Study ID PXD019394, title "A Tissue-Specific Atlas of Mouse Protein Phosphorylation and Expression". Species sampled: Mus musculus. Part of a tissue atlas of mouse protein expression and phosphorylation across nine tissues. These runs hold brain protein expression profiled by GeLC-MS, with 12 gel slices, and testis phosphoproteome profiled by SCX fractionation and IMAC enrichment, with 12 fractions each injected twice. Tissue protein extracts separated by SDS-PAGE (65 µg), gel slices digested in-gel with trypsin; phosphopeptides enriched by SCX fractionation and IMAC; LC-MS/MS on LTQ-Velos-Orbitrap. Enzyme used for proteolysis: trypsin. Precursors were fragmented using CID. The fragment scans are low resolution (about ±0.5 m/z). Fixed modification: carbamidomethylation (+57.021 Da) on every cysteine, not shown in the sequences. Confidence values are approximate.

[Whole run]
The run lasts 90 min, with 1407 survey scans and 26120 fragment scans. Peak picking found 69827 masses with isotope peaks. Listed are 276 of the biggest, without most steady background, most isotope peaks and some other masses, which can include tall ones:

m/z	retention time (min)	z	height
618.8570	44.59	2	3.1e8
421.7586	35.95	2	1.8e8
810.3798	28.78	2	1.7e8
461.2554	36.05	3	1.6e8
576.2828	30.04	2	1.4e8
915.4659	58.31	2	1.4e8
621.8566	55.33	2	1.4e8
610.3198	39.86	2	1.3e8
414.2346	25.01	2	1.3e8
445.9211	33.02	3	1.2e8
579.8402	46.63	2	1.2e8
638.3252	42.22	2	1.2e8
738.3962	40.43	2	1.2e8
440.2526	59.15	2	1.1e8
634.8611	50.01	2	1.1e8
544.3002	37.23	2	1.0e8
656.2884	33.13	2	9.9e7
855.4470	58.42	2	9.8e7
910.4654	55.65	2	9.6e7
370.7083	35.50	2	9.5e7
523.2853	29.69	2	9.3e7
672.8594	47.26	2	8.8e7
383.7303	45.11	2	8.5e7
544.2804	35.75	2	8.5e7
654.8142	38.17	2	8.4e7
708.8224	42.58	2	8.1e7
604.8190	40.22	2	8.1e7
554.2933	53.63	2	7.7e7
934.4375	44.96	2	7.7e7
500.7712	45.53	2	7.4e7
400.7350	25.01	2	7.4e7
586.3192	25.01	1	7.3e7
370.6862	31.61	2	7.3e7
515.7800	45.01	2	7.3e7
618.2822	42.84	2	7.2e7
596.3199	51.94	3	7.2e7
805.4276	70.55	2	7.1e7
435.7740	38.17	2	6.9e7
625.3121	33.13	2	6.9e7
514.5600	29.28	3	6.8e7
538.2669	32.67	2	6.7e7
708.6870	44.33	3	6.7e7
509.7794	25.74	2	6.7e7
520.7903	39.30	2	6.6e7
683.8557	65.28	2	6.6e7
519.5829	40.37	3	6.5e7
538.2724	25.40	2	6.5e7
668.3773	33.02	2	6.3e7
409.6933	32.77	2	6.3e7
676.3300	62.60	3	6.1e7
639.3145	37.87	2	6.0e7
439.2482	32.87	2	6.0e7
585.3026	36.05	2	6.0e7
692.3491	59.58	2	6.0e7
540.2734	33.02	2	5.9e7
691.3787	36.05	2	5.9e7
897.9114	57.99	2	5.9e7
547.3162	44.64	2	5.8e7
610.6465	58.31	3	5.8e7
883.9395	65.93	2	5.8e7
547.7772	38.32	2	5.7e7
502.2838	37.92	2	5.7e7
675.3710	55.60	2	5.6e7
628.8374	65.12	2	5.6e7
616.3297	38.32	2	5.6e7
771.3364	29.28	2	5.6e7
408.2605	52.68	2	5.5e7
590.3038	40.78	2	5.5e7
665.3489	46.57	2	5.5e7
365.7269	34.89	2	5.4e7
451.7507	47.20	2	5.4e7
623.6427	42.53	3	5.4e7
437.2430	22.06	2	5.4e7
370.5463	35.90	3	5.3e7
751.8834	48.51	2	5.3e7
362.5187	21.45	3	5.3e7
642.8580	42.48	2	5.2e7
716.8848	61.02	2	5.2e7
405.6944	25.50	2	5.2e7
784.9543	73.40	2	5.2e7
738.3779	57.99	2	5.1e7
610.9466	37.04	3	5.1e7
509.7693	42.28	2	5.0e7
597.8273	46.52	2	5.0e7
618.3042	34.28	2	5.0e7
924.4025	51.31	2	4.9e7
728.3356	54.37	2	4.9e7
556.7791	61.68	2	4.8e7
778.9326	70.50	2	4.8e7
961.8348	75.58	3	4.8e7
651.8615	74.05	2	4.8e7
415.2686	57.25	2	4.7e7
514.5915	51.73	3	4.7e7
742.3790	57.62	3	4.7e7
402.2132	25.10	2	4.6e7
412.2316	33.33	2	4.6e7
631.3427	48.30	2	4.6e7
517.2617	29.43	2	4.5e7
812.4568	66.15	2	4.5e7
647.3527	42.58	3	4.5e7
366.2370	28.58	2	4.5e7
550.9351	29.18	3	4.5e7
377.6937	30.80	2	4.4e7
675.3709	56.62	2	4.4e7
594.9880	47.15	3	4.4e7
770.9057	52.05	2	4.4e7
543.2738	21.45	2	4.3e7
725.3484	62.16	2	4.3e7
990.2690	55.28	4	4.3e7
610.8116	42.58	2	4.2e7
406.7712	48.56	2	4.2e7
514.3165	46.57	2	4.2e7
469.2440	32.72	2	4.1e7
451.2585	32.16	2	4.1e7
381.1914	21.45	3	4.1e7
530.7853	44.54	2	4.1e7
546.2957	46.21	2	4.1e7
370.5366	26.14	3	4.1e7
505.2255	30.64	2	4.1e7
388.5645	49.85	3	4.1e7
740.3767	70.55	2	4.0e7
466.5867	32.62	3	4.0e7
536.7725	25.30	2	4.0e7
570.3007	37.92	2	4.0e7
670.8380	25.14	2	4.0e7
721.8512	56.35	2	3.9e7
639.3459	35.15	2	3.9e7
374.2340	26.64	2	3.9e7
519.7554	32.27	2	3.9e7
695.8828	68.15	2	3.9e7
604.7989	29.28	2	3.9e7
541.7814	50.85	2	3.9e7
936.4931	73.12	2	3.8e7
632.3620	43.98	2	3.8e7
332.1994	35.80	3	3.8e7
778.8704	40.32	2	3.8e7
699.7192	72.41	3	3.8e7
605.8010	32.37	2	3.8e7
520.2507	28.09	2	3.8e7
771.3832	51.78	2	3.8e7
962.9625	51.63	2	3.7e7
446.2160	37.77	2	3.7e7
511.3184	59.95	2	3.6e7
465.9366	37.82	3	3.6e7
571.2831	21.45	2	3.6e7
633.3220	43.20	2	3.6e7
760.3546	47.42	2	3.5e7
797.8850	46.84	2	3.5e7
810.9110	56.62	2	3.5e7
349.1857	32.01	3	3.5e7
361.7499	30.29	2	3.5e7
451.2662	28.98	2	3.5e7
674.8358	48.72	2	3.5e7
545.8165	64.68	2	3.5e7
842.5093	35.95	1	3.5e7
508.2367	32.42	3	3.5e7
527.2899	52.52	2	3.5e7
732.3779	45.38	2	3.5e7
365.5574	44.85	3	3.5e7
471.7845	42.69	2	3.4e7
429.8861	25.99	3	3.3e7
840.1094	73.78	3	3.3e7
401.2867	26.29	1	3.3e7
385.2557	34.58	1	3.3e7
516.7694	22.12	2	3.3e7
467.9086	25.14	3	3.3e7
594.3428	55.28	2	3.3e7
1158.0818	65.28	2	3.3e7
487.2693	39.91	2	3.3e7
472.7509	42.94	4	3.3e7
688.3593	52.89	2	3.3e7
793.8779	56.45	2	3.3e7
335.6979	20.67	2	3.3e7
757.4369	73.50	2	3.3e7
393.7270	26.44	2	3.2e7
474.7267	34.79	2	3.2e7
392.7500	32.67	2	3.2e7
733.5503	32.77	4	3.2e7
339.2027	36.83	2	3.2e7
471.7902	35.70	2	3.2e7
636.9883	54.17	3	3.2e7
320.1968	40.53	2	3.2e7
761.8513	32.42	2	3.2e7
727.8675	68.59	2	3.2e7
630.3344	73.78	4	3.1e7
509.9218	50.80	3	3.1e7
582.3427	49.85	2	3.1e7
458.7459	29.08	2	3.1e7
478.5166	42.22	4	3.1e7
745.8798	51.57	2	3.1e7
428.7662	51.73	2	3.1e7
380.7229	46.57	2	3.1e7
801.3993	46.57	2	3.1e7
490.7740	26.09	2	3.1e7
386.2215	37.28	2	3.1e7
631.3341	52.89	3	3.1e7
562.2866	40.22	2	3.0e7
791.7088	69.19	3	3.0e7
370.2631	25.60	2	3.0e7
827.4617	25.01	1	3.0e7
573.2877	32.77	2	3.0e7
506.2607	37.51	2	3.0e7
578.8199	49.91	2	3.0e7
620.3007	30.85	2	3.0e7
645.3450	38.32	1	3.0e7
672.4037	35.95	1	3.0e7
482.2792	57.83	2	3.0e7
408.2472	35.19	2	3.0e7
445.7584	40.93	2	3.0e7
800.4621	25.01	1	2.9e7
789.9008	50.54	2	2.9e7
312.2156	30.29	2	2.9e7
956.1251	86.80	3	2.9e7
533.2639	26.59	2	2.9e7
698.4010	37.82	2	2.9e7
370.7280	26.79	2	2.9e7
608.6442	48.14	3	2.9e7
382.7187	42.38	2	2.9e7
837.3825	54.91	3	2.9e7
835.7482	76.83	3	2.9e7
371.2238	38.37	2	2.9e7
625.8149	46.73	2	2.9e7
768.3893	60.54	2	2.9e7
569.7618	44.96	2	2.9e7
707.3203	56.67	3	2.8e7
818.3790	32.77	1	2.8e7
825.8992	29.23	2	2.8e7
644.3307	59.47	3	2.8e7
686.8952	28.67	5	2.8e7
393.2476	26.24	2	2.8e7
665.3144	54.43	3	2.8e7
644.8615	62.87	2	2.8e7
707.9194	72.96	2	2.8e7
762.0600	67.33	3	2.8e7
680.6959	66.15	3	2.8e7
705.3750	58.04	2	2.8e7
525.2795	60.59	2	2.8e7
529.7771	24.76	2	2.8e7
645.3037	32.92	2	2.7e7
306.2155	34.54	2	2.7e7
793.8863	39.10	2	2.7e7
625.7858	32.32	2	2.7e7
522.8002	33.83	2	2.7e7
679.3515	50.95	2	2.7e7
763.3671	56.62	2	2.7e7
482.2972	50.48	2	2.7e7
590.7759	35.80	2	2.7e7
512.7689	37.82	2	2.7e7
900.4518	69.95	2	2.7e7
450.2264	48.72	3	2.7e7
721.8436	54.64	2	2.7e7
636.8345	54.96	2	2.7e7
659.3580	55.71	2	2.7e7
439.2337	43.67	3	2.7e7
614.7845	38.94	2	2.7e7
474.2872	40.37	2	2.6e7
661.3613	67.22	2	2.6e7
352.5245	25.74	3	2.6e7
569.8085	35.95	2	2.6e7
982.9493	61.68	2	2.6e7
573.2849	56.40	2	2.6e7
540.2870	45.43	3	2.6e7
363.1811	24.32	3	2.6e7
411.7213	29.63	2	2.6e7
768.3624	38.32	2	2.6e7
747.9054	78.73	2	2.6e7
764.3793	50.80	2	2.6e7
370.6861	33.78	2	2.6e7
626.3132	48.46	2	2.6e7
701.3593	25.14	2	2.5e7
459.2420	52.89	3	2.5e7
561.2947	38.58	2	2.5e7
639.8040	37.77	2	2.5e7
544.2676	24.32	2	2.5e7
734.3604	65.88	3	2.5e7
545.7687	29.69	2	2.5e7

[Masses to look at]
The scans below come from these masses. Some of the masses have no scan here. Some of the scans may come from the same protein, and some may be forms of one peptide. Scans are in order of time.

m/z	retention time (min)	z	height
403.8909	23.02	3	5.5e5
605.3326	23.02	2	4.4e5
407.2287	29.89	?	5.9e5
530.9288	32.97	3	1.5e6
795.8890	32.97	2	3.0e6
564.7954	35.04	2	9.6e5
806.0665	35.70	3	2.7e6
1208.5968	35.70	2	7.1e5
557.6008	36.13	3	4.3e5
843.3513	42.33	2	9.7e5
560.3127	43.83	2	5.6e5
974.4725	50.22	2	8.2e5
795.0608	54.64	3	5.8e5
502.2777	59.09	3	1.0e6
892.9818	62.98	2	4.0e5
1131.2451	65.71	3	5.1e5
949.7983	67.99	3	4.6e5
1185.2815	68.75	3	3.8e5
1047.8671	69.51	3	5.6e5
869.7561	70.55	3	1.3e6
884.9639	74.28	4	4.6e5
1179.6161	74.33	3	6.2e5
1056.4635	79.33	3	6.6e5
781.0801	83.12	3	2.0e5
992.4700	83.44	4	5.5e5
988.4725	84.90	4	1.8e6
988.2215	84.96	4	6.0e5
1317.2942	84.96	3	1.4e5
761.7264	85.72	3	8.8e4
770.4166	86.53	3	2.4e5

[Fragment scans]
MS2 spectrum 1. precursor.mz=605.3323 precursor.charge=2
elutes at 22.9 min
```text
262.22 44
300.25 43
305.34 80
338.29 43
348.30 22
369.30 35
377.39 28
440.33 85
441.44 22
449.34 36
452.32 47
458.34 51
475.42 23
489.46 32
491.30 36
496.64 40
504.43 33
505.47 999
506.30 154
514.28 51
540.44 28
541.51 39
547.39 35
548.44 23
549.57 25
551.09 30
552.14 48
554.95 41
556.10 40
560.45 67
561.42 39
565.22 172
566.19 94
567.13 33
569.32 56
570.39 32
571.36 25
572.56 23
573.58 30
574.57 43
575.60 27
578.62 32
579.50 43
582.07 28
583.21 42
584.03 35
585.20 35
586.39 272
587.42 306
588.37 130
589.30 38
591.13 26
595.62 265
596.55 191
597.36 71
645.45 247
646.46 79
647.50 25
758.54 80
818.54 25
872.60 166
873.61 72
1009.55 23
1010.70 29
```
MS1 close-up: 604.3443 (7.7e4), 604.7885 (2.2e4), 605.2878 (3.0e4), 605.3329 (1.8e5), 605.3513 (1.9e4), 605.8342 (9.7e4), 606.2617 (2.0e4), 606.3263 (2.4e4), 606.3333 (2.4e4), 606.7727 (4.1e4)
Ions assigned: y3 +SNK = 348.30; y4 +T = 449.34; y6 +PV = 645.45; y7 +I = 758.54; y8 +N = 872.60; y9 +H = 1009.55; y9++ = 505.47; b3 +TVH = 338.29; b4 +N = 452.32; b5-H2O = 547.39; y6 isotope = 646.46; y8 isotope = 873.61
Interpretation: TVHNIPVTSNK
Certainty: 0.99
Alternatives: none close
From: Active breakpoint cluster region-related protein (Abr, Q5SSL4)

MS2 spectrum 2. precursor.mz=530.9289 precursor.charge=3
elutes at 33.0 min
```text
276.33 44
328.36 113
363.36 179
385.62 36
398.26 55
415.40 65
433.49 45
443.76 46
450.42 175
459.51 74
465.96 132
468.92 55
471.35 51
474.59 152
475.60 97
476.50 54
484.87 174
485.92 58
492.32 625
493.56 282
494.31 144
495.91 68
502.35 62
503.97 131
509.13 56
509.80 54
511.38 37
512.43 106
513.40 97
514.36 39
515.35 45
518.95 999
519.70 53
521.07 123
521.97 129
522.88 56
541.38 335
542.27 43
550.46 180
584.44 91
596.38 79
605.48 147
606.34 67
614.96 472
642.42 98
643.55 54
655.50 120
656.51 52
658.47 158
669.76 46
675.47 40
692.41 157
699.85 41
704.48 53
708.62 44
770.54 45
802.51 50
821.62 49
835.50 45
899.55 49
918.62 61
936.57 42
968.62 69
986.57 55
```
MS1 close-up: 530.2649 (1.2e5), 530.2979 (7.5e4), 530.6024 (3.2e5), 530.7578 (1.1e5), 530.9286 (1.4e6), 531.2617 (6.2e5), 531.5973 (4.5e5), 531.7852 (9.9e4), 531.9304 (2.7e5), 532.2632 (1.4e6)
Ions assigned: y2 +TR = 276.33; y3 +S = 363.36; y4 +E = 492.32; y5 +L = 605.48; y6 +S = 692.41; y7 +E = 821.62; y8 +D = 936.57; y8++ = 468.92; b4 = 471.35; b5 +L = 584.44; b6 +A = 655.50; b6++ = 328.36; b7 +D = 770.54; b8 +E = 899.55; b8++ = 450.42; b9 +S = 986.57; b10++ +L = 550.46; b11++ +E = 614.96; b12++ +S = 658.47; y6-NH3 = 675.47; b9-H2O++ = 484.87; b10-H2O++ = 541.38; y5 isotope = 606.34; b6 isotope = 656.51
Interpretation: RADQLADESLESTR
Certainty: 0.99
Alternatives: none close
From: Synaptosomal-associated protein 25 (Snap25, P60879)

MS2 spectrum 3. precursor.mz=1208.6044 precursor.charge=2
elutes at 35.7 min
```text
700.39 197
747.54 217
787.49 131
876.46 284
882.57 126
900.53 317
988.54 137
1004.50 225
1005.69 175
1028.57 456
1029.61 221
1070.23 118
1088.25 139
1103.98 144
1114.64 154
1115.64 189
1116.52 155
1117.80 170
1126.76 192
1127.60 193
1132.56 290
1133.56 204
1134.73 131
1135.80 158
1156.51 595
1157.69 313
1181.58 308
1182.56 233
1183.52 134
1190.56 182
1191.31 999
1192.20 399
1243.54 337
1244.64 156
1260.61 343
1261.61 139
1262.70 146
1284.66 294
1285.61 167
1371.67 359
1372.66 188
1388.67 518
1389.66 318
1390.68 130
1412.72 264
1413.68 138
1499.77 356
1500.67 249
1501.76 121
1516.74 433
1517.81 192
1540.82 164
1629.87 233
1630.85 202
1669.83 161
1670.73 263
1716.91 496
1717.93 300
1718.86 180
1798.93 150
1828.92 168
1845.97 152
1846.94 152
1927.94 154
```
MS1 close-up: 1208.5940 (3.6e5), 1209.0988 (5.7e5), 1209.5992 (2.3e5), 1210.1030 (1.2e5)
Ions assigned: y6 = 747.54; y7 +E = 876.46; y8 +Q = 1004.50; y9 +Q = 1132.56; y10 +Q = 1260.61; y11 +Q = 1388.67; y12 +Q = 1516.74; y13 +L = 1629.87; y14 +S = 1716.91; y15 +E = 1845.97; y18++ +EAE = 1088.25; b6 = 700.39; b7 +S = 787.49; b8 +L = 900.53; b9 +Q = 1028.57; b10 +Q = 1156.51; b11 +Q = 1284.66; b12 +Q = 1412.72; b13 +Q = 1540.82; b14 +E = 1669.83; b19++ = 1135.80; y9-H2O = 1114.64; y11-NH3 = 1371.67; y15-NH3 = 1828.92; b8-H2O = 882.57; y8 isotope = 1005.69; b9 isotope = 1029.61; y9 isotope = 1133.56; b10 isotope = 1157.69; y10 isotope = 1261.61; b11 isotope = 1285.61; y11-NH3 isotope = 1372.66; y11 isotope = 1389.66; b12 isotope = 1413.68; y12 isotope = 1517.81; y13 isotope = 1630.85; y14 isotope = 1717.93; y15 isotope = 1846.94
Interpretation: LKEAEESLQQQQQEQEETLK
Certainty: 0.90
Alternatives: none close
From: GRIP1-associated protein 1 (Gripap1, Q8VD04)

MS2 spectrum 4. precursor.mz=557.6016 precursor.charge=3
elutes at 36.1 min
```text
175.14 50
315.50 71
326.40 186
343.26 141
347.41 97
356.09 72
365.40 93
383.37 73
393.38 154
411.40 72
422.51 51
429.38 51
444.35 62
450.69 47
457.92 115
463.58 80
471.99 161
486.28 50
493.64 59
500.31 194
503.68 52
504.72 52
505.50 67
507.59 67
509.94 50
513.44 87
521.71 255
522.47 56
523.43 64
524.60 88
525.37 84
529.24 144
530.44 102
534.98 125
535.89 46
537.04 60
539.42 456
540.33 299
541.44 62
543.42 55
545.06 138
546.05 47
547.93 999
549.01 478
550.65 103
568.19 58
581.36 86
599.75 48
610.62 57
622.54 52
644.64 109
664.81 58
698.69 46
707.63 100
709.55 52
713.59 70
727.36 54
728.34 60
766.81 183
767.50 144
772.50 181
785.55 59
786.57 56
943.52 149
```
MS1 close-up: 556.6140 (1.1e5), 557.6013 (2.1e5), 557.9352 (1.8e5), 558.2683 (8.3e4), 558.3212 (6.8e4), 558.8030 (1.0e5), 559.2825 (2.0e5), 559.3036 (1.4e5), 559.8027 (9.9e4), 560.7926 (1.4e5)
Ions assigned: y1 +R = 175.14; y3 +PA = 343.26; y7 = 728.34; y10++ +DGV = 500.31; y14++ = 707.63; b4 = 429.38; b5 +N = 543.42; b9 = 943.52; b10++ +V = 521.71; b13++ +ASQ = 664.81
Interpretation: AWGNNQ(+0.98)DGVVASQPAR
Certainty: 0.30
Alternatives: AWGNN(+0.98)QDGVVASQPAR [0.20]; AWGN(+0.98)NQDGVVASQPAR [0.10]; another sequence or form [0.40]
The site of the modification is ambiguous.
From: Synaptosomal-associated protein 25 (Snap25, P60879), if the peptide is right

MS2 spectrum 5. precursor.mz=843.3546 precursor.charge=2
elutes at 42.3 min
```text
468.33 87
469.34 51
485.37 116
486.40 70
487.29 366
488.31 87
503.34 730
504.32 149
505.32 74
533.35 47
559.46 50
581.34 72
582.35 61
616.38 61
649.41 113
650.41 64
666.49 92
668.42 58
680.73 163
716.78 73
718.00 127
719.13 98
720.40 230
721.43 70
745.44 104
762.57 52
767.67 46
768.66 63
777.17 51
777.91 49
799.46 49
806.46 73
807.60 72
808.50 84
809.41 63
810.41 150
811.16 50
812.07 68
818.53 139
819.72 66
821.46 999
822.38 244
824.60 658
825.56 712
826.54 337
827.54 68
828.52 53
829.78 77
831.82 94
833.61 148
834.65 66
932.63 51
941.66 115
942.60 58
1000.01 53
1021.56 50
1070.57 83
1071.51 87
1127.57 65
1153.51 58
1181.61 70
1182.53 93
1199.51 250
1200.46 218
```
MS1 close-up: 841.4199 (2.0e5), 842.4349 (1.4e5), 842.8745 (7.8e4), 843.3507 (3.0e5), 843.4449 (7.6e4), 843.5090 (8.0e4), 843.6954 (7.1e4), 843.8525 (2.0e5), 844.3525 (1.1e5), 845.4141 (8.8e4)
Ions assigned: y5 = 487.29; y6 +E = 616.38; y9 +PDL = 941.66; y11 +PD = 1153.51; b5 = 533.35; b7 +PD = 745.44; b10 +PDL = 1070.57; b11 +E = 1199.51; b11-H2O = 1181.61; y5 isotope = 488.31; y9 isotope = 942.60; b11 isotope = 1200.46
Interpretation: ECVGSPDPDLEPGEAN
Certainty: 0.90
Alternatives: none close
From: GRIP1-associated protein 1 (Gripap1, Q8VD04)

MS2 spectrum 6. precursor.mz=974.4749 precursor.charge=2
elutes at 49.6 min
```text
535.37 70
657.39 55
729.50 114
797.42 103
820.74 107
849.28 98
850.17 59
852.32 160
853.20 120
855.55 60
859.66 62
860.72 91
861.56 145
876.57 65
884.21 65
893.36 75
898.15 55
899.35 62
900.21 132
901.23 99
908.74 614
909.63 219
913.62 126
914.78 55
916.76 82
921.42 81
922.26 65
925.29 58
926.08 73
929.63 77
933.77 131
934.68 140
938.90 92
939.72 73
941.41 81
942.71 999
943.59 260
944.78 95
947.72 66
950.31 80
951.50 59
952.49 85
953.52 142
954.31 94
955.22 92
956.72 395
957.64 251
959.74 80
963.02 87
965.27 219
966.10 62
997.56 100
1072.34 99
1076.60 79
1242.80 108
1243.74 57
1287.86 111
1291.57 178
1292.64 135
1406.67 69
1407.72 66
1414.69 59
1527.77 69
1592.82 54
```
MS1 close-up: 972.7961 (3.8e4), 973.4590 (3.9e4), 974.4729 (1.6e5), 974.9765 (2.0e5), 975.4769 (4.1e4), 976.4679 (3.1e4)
Ions assigned: y4 = 535.37; y6 +GH = 729.50; y7 +M(+15.99) = 876.57; y9 +VT = 1076.60; y11 +SQ = 1291.57; y12 +D = 1406.67; y13 +W = 1592.82; b5 = 657.39; b9 = 1072.34; b8-H2O = 953.52; prec-H2O++ = 965.27; y11 isotope = 1292.64; y12 isotope = 1407.72
Interpretation: VQQWDSQVTM(+15.99)GHLFQK
Certainty: 0.99
Alternatives: none close
From: Active breakpoint cluster region-related protein (Abr, Q5SSL4)

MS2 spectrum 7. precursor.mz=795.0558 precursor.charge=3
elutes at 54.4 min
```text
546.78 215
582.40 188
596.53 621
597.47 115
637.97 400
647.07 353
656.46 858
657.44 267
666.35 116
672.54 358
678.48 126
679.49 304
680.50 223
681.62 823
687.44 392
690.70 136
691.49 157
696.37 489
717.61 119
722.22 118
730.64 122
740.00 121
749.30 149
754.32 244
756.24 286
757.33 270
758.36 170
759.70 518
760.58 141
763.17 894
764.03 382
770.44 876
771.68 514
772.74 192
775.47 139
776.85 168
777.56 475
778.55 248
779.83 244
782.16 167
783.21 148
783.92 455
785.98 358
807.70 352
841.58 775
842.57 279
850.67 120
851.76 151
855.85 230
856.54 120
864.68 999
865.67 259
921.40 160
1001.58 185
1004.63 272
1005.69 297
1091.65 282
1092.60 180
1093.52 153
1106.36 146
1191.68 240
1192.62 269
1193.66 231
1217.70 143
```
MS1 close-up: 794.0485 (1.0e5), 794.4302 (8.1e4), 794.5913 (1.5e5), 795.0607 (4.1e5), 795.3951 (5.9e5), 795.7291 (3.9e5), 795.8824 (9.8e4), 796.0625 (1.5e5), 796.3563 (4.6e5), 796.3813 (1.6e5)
Ions assigned: y6 = 656.46; y7 +N = 770.44; y8 +A = 841.58; y9 +Y = 1004.63; y10 +S = 1091.65; y11 +T = 1192.62; b6 = 679.49; b10 = 1191.68; b10++ = 596.53; b11++ +T = 647.07; b12++ +S = 690.70; b14++ +YA = 807.70; b15++ +N = 864.68; y6 isotope = 657.44; y8 isotope = 842.57; y11 isotope = 1193.66
Interpretation: DSPLEHHLYVTSYANPGEVVR
Certainty: 0.90
Alternatives: none close
From: Dipeptidyl peptidase 8 (Dpp8, Q80YA7)

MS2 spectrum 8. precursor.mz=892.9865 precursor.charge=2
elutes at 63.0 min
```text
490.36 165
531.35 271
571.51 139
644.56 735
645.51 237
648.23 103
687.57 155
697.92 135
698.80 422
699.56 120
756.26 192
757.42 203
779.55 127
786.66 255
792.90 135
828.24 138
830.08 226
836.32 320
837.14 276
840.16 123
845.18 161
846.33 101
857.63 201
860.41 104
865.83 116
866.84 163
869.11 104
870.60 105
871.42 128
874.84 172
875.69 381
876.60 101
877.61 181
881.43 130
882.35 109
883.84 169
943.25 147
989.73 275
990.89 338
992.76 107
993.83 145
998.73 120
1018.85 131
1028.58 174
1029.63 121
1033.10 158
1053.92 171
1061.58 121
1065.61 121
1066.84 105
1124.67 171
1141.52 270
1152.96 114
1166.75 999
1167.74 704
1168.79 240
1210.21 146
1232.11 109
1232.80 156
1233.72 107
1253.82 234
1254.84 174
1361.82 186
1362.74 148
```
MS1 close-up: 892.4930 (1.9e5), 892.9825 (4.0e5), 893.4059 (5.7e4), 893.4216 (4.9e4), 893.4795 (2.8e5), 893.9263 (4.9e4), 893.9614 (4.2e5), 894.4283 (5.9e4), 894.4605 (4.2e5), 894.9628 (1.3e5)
Ions assigned: y6 = 644.56; y7 +I = 757.42; y9 +TM = 989.73; y11 +NE = 1232.80; y12 +E = 1361.82; y15++ +PNV = 836.32; b9 = 1028.58; b10 +I = 1141.52; y8-H2O = 870.60; b7-NH3 = 779.55; b10-NH3 = 1124.67; y6 isotope = 645.51; b9 isotope = 1029.63; y11 isotope = 1233.72; y12 isotope = 1362.74
Interpretation: IPNVENETMIPVLTSK
Certainty: 0.90
Alternatives: none close
From: Calcium-transporting ATPase type 2C member 1 (Atp2c1, Q80XR2)

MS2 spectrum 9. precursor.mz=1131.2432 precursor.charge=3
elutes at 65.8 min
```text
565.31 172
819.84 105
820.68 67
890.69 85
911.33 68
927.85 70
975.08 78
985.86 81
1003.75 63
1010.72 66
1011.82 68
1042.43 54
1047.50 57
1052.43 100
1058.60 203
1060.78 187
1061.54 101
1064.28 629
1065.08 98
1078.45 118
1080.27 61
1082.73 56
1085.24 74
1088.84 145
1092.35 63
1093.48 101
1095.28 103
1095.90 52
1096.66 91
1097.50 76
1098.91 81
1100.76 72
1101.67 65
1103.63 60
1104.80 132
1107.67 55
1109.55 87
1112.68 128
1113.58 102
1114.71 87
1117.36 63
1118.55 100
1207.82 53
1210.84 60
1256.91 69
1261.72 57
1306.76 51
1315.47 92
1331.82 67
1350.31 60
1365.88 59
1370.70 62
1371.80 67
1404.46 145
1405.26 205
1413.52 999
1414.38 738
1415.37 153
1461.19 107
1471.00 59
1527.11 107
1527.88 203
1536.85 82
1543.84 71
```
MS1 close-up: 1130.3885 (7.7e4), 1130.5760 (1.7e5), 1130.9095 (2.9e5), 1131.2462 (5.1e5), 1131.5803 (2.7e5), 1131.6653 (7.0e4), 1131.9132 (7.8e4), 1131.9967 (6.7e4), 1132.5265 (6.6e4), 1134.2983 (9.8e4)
Ions assigned: y8 = 890.69; y9 +L = 1003.75; y11 +GF = 1207.82; y12 +Y = 1370.70; y15++ +PGL = 819.84; y17++ +ES = 927.85; y19++ +DD = 1042.43; y24++ = 1315.47; y26++ +PV = 1413.52; y28++ +NI = 1527.11; b5 = 565.31; b28++ = 1543.84; y27-H2O++ = 1461.19; b10-NH3 = 1047.50; y29+++ or b10 = 1064.28
Interpretation: TVHNIPVTSN(+0.98)KDDDESPGLYGFLHVIVHSAK as its M+1 isotope
Certainty: 0.70
Alternatives: TVHNIPVTSNKDDDESPGLYGFLHVIVHSAK as its M+2 isotope [0.15]
A deamidated peptide is hard to tell from a heavier isotope of the unmodified one.
From: Active breakpoint cluster region-related protein (Abr, Q5SSL4)

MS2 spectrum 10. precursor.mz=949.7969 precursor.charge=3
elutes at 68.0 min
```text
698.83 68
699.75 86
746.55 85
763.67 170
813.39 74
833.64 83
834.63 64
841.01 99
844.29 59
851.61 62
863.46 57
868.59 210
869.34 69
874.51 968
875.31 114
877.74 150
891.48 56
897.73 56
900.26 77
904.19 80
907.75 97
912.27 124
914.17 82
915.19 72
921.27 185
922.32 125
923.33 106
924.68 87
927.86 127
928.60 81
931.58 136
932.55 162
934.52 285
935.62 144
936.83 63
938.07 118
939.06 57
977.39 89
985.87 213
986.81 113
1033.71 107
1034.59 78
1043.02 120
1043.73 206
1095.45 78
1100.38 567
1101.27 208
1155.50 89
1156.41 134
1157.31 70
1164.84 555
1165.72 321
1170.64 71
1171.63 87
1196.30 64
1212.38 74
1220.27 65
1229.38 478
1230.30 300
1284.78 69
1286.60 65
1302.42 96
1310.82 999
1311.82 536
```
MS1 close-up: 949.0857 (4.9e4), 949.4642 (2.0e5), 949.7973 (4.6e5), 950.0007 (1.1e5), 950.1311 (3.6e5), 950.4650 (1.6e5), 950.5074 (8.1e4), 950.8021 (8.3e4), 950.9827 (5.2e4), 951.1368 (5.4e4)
Ions assigned: y6 = 746.55; y8 +TS = 934.52; y9 +V = 1033.71; y10 +H = 1170.64; y12++ +II = 698.83; y13++ +E = 763.67; y15++ +EV = 877.74; y16++ +S = 921.27; y17++ +E = 985.87; y20++ +EN(+0.98)D = 1164.84; y21++ +E = 1229.38; y22++ +Y = 1310.82; y22+++ = 874.51; b22++ = 1286.60; y19++ or b19++ = 1100.38; y8 isotope = 935.62; y9 isotope = 1034.59
Interpretation: ILYEEN(+0.98)DESEVEIIHVTSPMLETR
Certainty: 0.40
Alternatives: ILYEENDESEVEIIHVTSPMLETR as its M+1 isotope [0.20]; another sequence or form [0.40]
A deamidated peptide is hard to tell from a heavier isotope of the unmodified one.
From: Dipeptidyl peptidase 8 (Dpp8, Q80YA7), if the peptide is right

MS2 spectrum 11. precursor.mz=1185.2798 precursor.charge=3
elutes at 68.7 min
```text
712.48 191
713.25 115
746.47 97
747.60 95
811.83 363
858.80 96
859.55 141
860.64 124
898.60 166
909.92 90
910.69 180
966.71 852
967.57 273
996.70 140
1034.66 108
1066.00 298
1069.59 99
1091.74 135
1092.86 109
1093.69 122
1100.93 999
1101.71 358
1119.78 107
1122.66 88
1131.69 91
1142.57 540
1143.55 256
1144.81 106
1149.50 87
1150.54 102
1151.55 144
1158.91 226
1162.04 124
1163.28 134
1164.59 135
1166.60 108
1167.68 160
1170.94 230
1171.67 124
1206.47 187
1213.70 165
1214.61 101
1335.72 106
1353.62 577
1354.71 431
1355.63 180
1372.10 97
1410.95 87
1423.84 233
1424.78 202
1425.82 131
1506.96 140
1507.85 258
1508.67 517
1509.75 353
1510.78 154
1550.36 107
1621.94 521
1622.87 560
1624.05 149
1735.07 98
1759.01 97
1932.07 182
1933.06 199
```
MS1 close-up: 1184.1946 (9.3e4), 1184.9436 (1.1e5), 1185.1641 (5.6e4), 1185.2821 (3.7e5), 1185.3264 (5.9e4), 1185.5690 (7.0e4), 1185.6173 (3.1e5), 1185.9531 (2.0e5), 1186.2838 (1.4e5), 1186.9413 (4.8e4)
Ions assigned: y8 = 898.60; y10 +PM(+15.99) = 1142.57; y11 +A = 1213.70; y13 +PL = 1423.84; y13++ = 712.48; y15 +PT = 1621.94; y15++ = 811.83; y16 +L = 1735.07; y21++ = 1100.93; y27++ = 1372.10; b10 = 996.70; b14 = 1353.62; b19++ = 909.92; b20 +L = 1932.07; b20++ = 966.71; b22++ +PT = 1066.00; b24++ +PL = 1170.94; b25++ +A = 1206.47; y14-H2O = 1506.96; y14-NH3 = 1507.85; y21-H2O++ = 1091.74; b12-NH3 = 1164.59; b14-H2O = 1335.72; y10 isotope = 1143.55; y11 isotope = 1214.61; b14 isotope = 1354.71; y13 isotope = 1424.78; y15 isotope = 1622.87; b20 isotope = 1933.06
Interpretation: EAVRPSAVGEGQGDPPGDVLPTPLAPM(+15.99)PLAEVELK as its M+1 isotope
Certainty: 0.30
Alternatives: EAVRPSAVGEGQ(+0.98)GDPPGDVLPTPLAPM(+15.99)PLAEVELK [0.05]; another sequence or form [0.65]
From: GRIP1-associated protein 1 (Gripap1, Q8VD04), if the peptide is right

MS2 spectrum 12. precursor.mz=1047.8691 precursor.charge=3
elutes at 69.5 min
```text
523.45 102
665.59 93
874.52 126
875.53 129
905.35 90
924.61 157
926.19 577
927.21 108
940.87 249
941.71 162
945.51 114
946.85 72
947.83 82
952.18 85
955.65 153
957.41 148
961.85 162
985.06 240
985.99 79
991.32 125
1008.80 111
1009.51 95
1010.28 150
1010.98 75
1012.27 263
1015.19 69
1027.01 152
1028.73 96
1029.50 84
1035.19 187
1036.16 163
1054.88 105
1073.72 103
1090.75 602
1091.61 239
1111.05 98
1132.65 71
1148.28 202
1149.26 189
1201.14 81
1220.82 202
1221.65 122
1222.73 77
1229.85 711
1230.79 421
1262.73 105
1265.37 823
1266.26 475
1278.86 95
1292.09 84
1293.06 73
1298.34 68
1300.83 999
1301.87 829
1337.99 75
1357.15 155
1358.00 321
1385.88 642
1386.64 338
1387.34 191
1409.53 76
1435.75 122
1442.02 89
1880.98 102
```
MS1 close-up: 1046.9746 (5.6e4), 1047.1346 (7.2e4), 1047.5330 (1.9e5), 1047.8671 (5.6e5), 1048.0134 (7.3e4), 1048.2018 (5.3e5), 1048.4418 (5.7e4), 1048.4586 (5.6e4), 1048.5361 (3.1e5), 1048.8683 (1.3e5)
Ions assigned: y8 = 874.52; y9 +A = 945.51; y10 +Q = 1073.72; y18++ = 940.87; y19++ +H = 1009.51; y20++ +Y = 1090.75; y21++ +D = 1148.28; y22++ +Y = 1229.85; y23++ +A = 1265.37; y24++ +A = 1300.83; y25++ +I = 1357.15; y25+++ = 905.35; y26++ +G = 1385.88; y27+++ +V = 957.41; b6-H2O = 523.45; b19-H2O++ = 952.18; y11 or y22-H2O++ = 1220.82
Interpretation: IGTVGIAAYDYHPGSGTFLFQAGSGIYHIK as its M+1 isotope
Certainty: 0.70
Alternatives: IGTVGIAAYDYHPGSGTFLFQ(+0.98)AGSGIYHIK [0.15]
A deamidated peptide is hard to tell from a heavier isotope of the unmodified one.
From: Dipeptidyl peptidase 8 (Dpp8, Q80YA7)

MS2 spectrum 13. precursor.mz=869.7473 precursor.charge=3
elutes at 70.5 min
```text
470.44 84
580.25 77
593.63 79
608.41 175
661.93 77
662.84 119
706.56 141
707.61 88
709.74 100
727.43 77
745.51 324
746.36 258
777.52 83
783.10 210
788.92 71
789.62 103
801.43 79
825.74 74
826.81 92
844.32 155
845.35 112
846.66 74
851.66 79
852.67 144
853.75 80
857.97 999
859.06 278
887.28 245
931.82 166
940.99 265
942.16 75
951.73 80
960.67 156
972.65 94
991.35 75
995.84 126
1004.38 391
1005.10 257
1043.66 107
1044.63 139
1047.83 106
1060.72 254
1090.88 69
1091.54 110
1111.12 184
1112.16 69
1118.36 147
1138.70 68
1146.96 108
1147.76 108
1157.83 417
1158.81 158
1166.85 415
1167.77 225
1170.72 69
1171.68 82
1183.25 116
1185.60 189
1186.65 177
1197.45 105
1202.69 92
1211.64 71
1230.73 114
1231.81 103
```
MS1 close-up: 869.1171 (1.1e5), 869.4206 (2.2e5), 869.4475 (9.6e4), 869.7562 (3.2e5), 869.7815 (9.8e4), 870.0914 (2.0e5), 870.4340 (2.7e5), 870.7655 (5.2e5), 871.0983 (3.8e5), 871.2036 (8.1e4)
Ions assigned: y6 = 608.41; y7 +H = 745.51; y8 +V = 844.32; y9 +Q = 972.65; y10 +A = 1043.66; y11 +Q = 1171.68; y18++ = 1004.38; y21++ +EN(+0.98)L = 1183.25; b13++ = 783.10; b20++ = 1166.85; y7-H2O = 727.43
Interpretation: ELEN(+0.98)LQHTVEELQAQVHSMDGAK
Certainty: 0.50
Alternatives: ELENLQHTVEELQ(+0.98)AQVHSMDGAK [0.20]; ELENLQHTVEELQAQ(+0.98)VHSMDGAK [0.10]; another sequence or form [0.20]
The site of the modification is ambiguous.
From: GRIP1-associated protein 1 (Gripap1, Q8VD04), if the peptide is right

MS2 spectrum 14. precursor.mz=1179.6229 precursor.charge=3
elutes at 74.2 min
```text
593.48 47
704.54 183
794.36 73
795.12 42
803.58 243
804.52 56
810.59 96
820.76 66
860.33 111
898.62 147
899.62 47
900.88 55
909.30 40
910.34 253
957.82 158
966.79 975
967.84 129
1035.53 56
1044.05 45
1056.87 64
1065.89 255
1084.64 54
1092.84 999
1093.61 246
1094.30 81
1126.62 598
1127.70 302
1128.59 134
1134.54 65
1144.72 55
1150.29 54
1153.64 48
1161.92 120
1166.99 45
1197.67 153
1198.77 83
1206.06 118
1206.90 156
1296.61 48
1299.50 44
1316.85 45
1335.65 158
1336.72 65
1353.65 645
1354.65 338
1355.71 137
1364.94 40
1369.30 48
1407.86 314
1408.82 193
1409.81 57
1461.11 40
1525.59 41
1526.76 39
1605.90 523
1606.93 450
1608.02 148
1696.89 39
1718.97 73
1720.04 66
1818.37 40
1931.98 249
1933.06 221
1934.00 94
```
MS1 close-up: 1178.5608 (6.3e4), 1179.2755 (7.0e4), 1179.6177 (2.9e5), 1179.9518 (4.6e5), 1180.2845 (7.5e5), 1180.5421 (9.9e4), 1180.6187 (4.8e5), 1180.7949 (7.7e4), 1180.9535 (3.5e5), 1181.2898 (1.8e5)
Ions assigned: y8 = 898.62; y10 +PM = 1126.62; y11 +A = 1197.67; y13 +PL = 1407.86; y13++ = 704.54; y15 +PT = 1605.90; y16 +L = 1718.97; y20++ = 1044.05; y21++ +P = 1092.84; y22++ +D = 1150.29; b8 = 810.59; b14 = 1353.65; b19++ = 910.34; b20 +L = 1931.98; b22++ +PT = 1065.89; b25++ +PLA = 1206.06; a12 = 1153.64; b18++ or y16++ = 860.33; b20++ or y18++ = 966.79; b24-H2O++ or b24-NH3++ = 1161.92; y26++ or b14-H2O = 1335.65; y8 isotope = 899.62; y10 isotope = 1127.70; y11 isotope = 1198.77; b14 isotope = 1354.65; y13 isotope = 1408.82; y15 isotope = 1606.93; y16 isotope = 1720.04
Interpretation: EAVRPSAVGEGQGDPPGDVLPTPLAPMPLAEVELK
Certainty: 0.90
Alternatives: none close
From: GRIP1-associated protein 1 (Gripap1, Q8VD04)

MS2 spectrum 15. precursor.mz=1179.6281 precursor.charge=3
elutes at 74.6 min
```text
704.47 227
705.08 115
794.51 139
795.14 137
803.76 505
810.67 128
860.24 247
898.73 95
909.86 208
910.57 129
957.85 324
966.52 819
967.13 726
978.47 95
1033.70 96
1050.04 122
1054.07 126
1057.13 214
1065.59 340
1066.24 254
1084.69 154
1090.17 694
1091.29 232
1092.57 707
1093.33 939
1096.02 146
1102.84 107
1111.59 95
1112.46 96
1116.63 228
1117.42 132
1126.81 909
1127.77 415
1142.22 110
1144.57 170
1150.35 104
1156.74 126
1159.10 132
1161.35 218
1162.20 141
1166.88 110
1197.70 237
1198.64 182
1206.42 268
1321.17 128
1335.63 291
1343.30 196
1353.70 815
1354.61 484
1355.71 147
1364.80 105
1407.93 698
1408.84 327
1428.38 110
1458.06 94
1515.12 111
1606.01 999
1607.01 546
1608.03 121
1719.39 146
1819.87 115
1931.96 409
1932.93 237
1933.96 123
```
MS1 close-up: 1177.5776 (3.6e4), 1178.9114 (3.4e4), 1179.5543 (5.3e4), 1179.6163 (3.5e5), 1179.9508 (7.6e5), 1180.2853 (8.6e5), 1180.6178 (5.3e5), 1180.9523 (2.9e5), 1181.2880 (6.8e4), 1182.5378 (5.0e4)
The same precursor as scan 14 and at about the same time. Recurring here: scan 14's y8, y10, y11, y13, y13++, y15, y21++ and y22++.
Ions assigned: y8 = 898.73; y10 +PM = 1126.81; y11 +A = 1197.70; y13 +PL = 1407.93; y13++ = 704.47; y15 +PT = 1606.01; y15++ = 803.76; y18++ +DVL = 967.13; y21++ +PPG = 1092.57; y22++ +D = 1150.35; b8 = 810.67; b14 = 1353.70; b20 = 1931.96; b20++ = 966.52; b22++ +PT = 1065.59; b25++ +PLA = 1206.42; b10-H2O = 978.47; y16++ or b18++ = 860.24; y17++ or b19++ = 909.86; b14-H2O or y26++ = 1335.63; y10 isotope = 1127.77; y11 isotope = 1198.64; b14 isotope = 1354.61; y13 isotope = 1408.84; y15 isotope = 1607.01; b20 isotope = 1932.93
Interpretation: EAVRPSAVGEGQGDPPGDVLPTPLAPMPLAEVELK
Certainty: 0.90
Alternatives: none close
From: GRIP1-associated protein 1 (Gripap1, Q8VD04)

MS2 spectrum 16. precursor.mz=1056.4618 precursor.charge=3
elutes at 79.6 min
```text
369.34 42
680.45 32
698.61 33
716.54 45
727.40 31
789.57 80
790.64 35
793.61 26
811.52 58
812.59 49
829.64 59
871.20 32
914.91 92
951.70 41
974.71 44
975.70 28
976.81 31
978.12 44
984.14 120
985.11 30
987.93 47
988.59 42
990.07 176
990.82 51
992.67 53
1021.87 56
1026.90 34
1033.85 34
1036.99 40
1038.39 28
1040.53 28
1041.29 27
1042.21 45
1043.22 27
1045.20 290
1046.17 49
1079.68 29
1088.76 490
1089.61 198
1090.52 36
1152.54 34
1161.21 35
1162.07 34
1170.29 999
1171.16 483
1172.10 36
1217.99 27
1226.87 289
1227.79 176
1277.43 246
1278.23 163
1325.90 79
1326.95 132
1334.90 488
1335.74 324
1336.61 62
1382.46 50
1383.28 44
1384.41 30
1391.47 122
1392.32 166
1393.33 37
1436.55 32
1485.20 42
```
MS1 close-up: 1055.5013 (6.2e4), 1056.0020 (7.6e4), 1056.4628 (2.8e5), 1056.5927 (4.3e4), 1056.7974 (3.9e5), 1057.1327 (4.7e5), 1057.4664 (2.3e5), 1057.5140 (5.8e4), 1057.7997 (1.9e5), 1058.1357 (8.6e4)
Ions assigned: y6 = 727.40; y14++ = 789.57; y17++ +FSY = 987.93; y18++ +N = 1045.20; y19++ +S = 1088.76; y20++ +Y = 1170.29; y21++ +L = 1226.87; y22++ +T = 1277.43; y23++ +D = 1334.90; y24++ +I = 1391.47; y25+++ +W = 990.07; b7 = 829.64; b8 +Y = 992.67; b7-H2O = 811.52; y25-H2O+++ or y25-NH3+++ = 984.14
Interpretation: LSWIDTLYSNFSYGAEDYDAEGHEEQK
Certainty: 0.99
Alternatives: none close
From: Active breakpoint cluster region-related protein (Abr, Q5SSL4)

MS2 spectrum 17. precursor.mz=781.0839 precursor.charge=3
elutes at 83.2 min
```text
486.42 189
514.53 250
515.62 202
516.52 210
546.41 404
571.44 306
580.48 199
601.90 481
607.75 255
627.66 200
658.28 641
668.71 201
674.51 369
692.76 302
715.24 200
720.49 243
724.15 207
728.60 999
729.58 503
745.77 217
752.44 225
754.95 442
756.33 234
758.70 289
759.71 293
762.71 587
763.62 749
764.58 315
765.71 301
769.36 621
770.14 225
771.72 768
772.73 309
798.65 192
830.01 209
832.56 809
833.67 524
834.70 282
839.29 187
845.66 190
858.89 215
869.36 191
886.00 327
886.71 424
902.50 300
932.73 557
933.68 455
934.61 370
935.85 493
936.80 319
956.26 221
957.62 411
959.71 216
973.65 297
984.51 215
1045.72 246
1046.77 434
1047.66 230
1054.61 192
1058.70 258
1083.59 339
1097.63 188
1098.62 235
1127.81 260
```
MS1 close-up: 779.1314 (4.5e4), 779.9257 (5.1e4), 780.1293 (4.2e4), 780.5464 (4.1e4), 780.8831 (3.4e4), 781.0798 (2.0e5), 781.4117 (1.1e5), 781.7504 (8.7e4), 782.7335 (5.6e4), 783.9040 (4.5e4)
Ions assigned: y5 = 546.41; y6 +Q = 674.51; y8 +DL = 902.50; y9 +A = 973.65; y14++ = 728.60; y17++ +SEV = 886.00; y18++ +V = 935.85; b6 = 571.44; b7 +S = 658.28; b10 +EVA = 957.62; b12 +GL = 1127.81; b15++ +LQA = 720.49; b19++ = 956.26; b20++ +G = 984.51
Interpretation: ASELAVSEVAGLLQADLQN(+0.98)GLNK
Certainty: 0.75
Alternatives: ASELAVSEVAGLLQADLQNGLN(+0.98)K [0.10]; another sequence or form [0.15]
The site of the modification is ambiguous.
From: Calcium-transporting ATPase type 2C member 1 (Atp2c1, Q80XR2)

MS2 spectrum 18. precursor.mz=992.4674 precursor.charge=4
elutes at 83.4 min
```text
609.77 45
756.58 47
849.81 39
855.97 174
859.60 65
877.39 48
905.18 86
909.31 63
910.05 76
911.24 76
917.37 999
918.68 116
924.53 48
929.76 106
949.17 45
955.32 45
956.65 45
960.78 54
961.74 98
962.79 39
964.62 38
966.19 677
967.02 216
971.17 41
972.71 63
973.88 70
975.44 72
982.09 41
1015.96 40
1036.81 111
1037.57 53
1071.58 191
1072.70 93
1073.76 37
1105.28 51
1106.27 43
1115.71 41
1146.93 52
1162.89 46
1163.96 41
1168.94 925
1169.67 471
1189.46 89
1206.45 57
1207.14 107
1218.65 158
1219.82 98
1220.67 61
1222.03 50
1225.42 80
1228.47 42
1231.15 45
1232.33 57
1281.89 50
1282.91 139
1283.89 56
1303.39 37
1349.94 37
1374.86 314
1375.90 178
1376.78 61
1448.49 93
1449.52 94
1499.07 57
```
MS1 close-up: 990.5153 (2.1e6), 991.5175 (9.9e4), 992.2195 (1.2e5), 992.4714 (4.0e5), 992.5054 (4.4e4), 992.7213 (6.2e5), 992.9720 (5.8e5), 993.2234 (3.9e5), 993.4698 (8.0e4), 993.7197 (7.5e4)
Ions assigned: y7 = 917.37; y16++ = 961.74; y19++ +SEA = 1105.28; y20++ +E = 1169.67; y22++ +PE = 1282.91; y24++ +PS = 1374.86; y25++ +F = 1448.49; y25+++ = 966.19; y27+++ +LV = 1036.81; y31+++ = 1168.94; b7 = 859.60; b8 +L = 972.71; b9 +V = 1071.58; b10 +F = 1218.65; b9 isotope = 1072.70; b10 isotope = 1219.82
Interpretation: WYIPLADLVFPSPEESEASPQVHPFPDHELEDM(+15.99)K as its M+1 isotope
Certainty: 0.35
Alternatives: WYIPLADLVFPSPEESEASPQ(+0.98)VHPFPDHELEDM(+15.99)K [0.35]; another sequence or form [0.30]
A deamidated peptide is hard to tell from a heavier isotope of the unmodified one.
From: Active breakpoint cluster region-related protein (Abr, Q5SSL4), if the peptide is right

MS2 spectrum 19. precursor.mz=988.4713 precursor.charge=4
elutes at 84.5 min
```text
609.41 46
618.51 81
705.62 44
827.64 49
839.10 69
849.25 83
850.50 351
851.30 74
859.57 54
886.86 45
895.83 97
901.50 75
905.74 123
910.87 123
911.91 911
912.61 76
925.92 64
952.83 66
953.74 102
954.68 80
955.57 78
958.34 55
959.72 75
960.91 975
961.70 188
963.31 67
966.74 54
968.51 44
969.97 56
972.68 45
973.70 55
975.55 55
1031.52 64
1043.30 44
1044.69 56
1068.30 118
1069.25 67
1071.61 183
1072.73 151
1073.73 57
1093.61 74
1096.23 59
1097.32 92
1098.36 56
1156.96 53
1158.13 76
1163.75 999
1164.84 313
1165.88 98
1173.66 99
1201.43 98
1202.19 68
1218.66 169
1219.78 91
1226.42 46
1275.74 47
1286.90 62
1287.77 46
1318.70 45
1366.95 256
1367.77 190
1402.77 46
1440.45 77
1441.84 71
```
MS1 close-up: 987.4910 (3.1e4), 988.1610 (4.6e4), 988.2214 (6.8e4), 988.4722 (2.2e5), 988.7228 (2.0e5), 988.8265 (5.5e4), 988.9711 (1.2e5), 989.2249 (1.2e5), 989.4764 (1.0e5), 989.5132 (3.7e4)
Ions assigned: y7 = 901.50; y15++ = 910.87; y19++ = 1097.32; y22+++ +PEE = 850.50; y23++ +S = 1318.70; y24++ +P = 1366.95; y24+++ = 911.91; y25+++ +F = 960.91; y31+++ = 1163.75; y32+++ +I = 1201.43; b7 = 859.57; b8 +L = 972.68; b9 +V = 1071.61; b10 +F = 1218.66; b12 +PS = 1402.77; b9 isotope = 1072.73; b10 isotope = 1219.78
Interpretation: WYIPLADLVFPSPEESEASPQ(+0.98)VHPFPDHELEDMK
Certainty: 0.60
Alternatives: WYIPLADLVFPSPEESEASPQVHPFPDHELEDMK as its M+1 isotope [0.20]; another sequence or form [0.20]
A deamidated peptide is hard to tell from a heavier isotope of the unmodified one.
From: Active breakpoint cluster region-related protein (Abr, Q5SSL4), if the peptide is right

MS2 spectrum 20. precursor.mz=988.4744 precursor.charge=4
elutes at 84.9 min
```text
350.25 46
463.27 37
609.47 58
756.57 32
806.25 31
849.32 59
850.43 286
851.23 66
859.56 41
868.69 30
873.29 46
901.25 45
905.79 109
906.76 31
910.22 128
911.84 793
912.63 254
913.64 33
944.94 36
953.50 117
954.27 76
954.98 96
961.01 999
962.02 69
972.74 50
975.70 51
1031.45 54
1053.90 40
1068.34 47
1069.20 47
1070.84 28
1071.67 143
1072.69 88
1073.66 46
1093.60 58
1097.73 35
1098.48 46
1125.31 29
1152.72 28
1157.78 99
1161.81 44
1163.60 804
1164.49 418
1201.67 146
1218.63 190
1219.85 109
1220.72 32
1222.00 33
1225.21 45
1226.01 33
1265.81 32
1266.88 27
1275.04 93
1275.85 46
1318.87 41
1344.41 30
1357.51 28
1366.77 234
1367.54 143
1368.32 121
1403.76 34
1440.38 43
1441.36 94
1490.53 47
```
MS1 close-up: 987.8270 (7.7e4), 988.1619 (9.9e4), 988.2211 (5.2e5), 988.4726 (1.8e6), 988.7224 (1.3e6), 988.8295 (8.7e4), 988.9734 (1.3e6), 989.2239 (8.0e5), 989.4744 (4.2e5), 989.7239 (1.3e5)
Ions assigned: y15++ = 910.22; y16++ +S = 953.50; y20++ = 1161.81; y22++ +PE = 1275.04; y22+++ = 850.43; y24++ +PS = 1366.77; y24+++ = 911.84; y25++ +F = 1440.38; y31+++ = 1163.60; b2 +WY = 350.25; b3 +I = 463.27; b7 = 859.56; b9 +LV = 1071.67; b10 +F = 1218.63; y24-H2O+++ or y24-NH3+++ = 905.79; b9 isotope = 1072.69
Interpretation: WYIPLADLVFPSPEESEASPQVHPFPDHELEDMK as its M+1 isotope
Certainty: 0.80
Alternatives: WYIPLADLVFPSPEESEASPQ(+0.98)VHPFPDHELEDMK [0.05]
A deamidated peptide is hard to tell from a heavier isotope of the unmodified one.
From: Active breakpoint cluster region-related protein (Abr, Q5SSL4)

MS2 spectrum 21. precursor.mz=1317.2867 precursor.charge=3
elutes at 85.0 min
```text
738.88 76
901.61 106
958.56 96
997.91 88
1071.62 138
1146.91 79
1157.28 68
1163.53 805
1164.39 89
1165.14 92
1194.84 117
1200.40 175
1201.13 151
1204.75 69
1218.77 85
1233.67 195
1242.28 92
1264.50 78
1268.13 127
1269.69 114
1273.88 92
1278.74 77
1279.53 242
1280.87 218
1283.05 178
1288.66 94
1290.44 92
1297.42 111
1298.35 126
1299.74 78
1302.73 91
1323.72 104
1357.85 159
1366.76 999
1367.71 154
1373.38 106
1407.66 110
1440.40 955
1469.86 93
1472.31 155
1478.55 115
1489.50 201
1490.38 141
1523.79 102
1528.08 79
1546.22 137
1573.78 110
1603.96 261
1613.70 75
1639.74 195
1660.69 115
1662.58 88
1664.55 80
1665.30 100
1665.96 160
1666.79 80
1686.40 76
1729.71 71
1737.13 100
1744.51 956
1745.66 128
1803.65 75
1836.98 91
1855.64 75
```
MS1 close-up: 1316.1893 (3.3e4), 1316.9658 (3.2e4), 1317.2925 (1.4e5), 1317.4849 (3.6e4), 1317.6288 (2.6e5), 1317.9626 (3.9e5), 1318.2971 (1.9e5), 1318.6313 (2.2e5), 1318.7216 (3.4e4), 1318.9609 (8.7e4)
Ions assigned: y24++ = 1366.76; y25++ +F = 1440.40; y26++ +V = 1489.50; y27++ +L = 1546.22; y28++ +D = 1603.96; y29++ +A = 1639.74; y31++ +PL = 1744.51; y31+++ = 1163.53; y32+++ +I = 1201.13; b9 = 1071.62; b10 +F = 1218.77; b23++ = 1297.42; b32++ = 1836.98; y11 or y24-H2O++ = 1357.85
Interpretation: WYIPLADLVFPSPEESEASPQVHPFPDHELEDMK
Certainty: 0.90
Alternatives: none close
From: Active breakpoint cluster region-related protein (Abr, Q5SSL4)

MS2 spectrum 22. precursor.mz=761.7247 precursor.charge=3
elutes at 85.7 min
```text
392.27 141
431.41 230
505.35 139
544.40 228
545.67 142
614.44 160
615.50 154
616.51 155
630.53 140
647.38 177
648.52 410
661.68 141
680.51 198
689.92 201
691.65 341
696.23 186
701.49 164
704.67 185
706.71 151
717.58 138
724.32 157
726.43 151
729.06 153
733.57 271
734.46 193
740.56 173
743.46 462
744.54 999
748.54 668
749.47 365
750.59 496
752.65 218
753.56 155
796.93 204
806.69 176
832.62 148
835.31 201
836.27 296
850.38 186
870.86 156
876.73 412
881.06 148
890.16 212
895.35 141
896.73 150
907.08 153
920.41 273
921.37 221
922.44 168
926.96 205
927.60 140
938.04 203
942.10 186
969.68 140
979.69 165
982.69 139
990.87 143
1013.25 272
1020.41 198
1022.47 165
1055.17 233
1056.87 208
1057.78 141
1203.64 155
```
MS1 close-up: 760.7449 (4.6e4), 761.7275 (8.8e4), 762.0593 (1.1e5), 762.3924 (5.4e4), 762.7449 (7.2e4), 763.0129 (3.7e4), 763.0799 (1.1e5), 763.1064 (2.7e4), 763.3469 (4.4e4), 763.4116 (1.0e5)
Ions assigned: y3 +QQR = 431.41; y4 +L = 544.40; y5 +F = 691.65; y6 +G = 748.54; y7 +Q = 876.73; b5 = 614.44; b12++ = 704.67; b15++ +QGF = 870.86; b18++ +LQQ = 1055.17; b6-H2O = 743.46; b6-NH3 = 744.54; y6 isotope = 749.47
Interpretation: LQQMLFSDSPFLQGFLQQR
Certainty: 0.90
Alternatives: none close
From: Protein Aster-A (Gramd1a, Q8VEF1)

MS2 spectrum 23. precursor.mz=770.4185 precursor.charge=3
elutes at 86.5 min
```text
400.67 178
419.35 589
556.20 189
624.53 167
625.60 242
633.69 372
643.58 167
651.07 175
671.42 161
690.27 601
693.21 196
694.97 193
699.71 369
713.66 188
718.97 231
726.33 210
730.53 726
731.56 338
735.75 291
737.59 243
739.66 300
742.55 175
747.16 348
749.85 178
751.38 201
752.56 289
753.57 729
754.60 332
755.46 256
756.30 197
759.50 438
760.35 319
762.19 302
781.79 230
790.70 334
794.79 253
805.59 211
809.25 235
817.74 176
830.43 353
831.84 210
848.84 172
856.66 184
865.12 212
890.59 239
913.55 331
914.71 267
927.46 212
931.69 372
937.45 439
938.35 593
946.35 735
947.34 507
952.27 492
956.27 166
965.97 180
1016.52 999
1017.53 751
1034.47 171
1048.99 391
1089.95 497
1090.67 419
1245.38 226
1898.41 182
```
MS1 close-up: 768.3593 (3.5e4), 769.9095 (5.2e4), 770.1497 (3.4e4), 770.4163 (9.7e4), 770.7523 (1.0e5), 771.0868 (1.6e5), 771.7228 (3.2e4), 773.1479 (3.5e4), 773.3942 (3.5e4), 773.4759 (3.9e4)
Ions assigned: y3 +PFR = 419.35; y6 +PTI = 730.53; y7 +S = 817.74; y8 +N = 931.69; y16++ = 952.27; b11++ = 690.27; b12++ +N = 747.16; b13++ +S = 790.70; b16++ +PTI = 946.35; y6-NH3 = 713.66; b10-H2O++ = 624.53; b13-H2O++ = 781.79; a6 = 751.38; b10++ or y5 = 633.69; y6 isotope = 731.56
Interpretation: KMFENEFLLLLNSPTIPFR
Certainty: 0.90
Alternatives: none close
From: Active breakpoint cluster region-related protein (Abr, Q5SSL4)

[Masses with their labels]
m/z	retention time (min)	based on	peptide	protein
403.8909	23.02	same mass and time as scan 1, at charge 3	TVHNIPVTSNK	Abr
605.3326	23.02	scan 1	TVHNIPVTSNK	Abr
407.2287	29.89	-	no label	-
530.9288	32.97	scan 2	RADQLADESLESTR	Snap25
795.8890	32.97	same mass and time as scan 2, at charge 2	RADQLADESLESTR	Snap25
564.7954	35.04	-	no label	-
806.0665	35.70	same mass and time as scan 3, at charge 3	LKEAEESLQQQQQEQEETLK	Gripap1
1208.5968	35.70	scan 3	LKEAEESLQQQQQEQEETLK	Gripap1
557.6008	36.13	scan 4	AWGNNQ(+0.98)DGVVASQPAR (only a guess)	Snap25, if the peptide is right
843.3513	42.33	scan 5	ECVGSPDPDLEPGEAN	Gripap1
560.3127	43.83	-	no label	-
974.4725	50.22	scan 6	VQQWDSQVTM(+15.99)GHLFQK	Abr
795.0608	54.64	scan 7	DSPLEHHLYVTSYANPGEVVR	Dpp8
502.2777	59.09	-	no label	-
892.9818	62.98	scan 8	IPNVENETMIPVLTSK	Atp2c1
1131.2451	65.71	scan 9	TVHNIPVTSN(+0.98)KDDDESPGLYGFLHVIVHSAK as its M+1 isotope (uncertain)	Abr
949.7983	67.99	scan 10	ILYEEN(+0.98)DESEVEIIHVTSPMLETR (only a guess)	Dpp8, if the peptide is right
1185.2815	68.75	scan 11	EAVRPSAVGEGQGDPPGDVLPTPLAPM(+15.99)PLAEVELK as its M+1 isotope (only a guess)	Gripap1, if the peptide is right
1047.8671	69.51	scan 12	IGTVGIAAYDYHPGSGTFLFQAGSGIYHIK as its M+1 isotope (uncertain)	Dpp8
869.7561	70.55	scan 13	ELEN(+0.98)LQHTVEELQAQVHSMDGAK (uncertain)	Gripap1, if the peptide is right
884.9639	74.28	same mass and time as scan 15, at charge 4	EAVRPSAVGEGQGDPPGDVLPTPLAPMPLAEVELK	Gripap1
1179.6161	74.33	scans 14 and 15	EAVRPSAVGEGQGDPPGDVLPTPLAPMPLAEVELK	Gripap1
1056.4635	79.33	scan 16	LSWIDTLYSNFSYGAEDYDAEGHEEQK	Abr
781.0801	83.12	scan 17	ASELAVSEVAGLLQADLQN(+0.98)GLNK (site uncertain)	Atp2c1
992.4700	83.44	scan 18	WYIPLADLVFPSPEESEASPQVHPFPDHELEDM(+15.99)K as its M+1 isotope (only a guess)	Abr, if the peptide is right
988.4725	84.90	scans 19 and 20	WYIPLADLVFPSPEESEASPQVHPFPDHELEDMK as its M+1 isotope (uncertain)	Abr
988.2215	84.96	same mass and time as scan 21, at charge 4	WYIPLADLVFPSPEESEASPQVHPFPDHELEDMK	Abr
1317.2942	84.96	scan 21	WYIPLADLVFPSPEESEASPQVHPFPDHELEDMK	Abr
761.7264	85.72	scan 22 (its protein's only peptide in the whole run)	LQQMLFSDSPFLQGFLQQR	Gramd1a (rests on one peptide)
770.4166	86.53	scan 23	KMFENEFLLLLNSPTIPFR	Abr

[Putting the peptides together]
- Scans 1, 6, 9, 16, 20, 21 and 23: 6 peptides of Active breakpoint cluster region-related protein (Abr, Q5SSL4). These scans cover residues 12-38, 161-176, 348-381, 410-428 and 484-514 of its 859 residues. Scans 18 and 19 may belong here too.
- Scans 3, 5, 14 and 15: 3 peptides of GRIP1-associated protein 1 (Gripap1, Q8VD04). These scans cover residues 157-191, 494-513 and 791-806 of its 806 residues. Scans 11 and 13 may belong here too.
- Scans 7 and 12: 2 peptides of Dipeptidyl peptidase 8 (Dpp8, Q80YA7). These scans cover residues 155-184 and 539-559 of its 892 residues. Scan 10 may belong here too.
- Scans 8 and 17: 2 peptides of Calcium-transporting ATPase type 2C member 1 (Atp2c1, Q80XR2). These scans cover residues 9-24 and 26-48 of its 918 residues.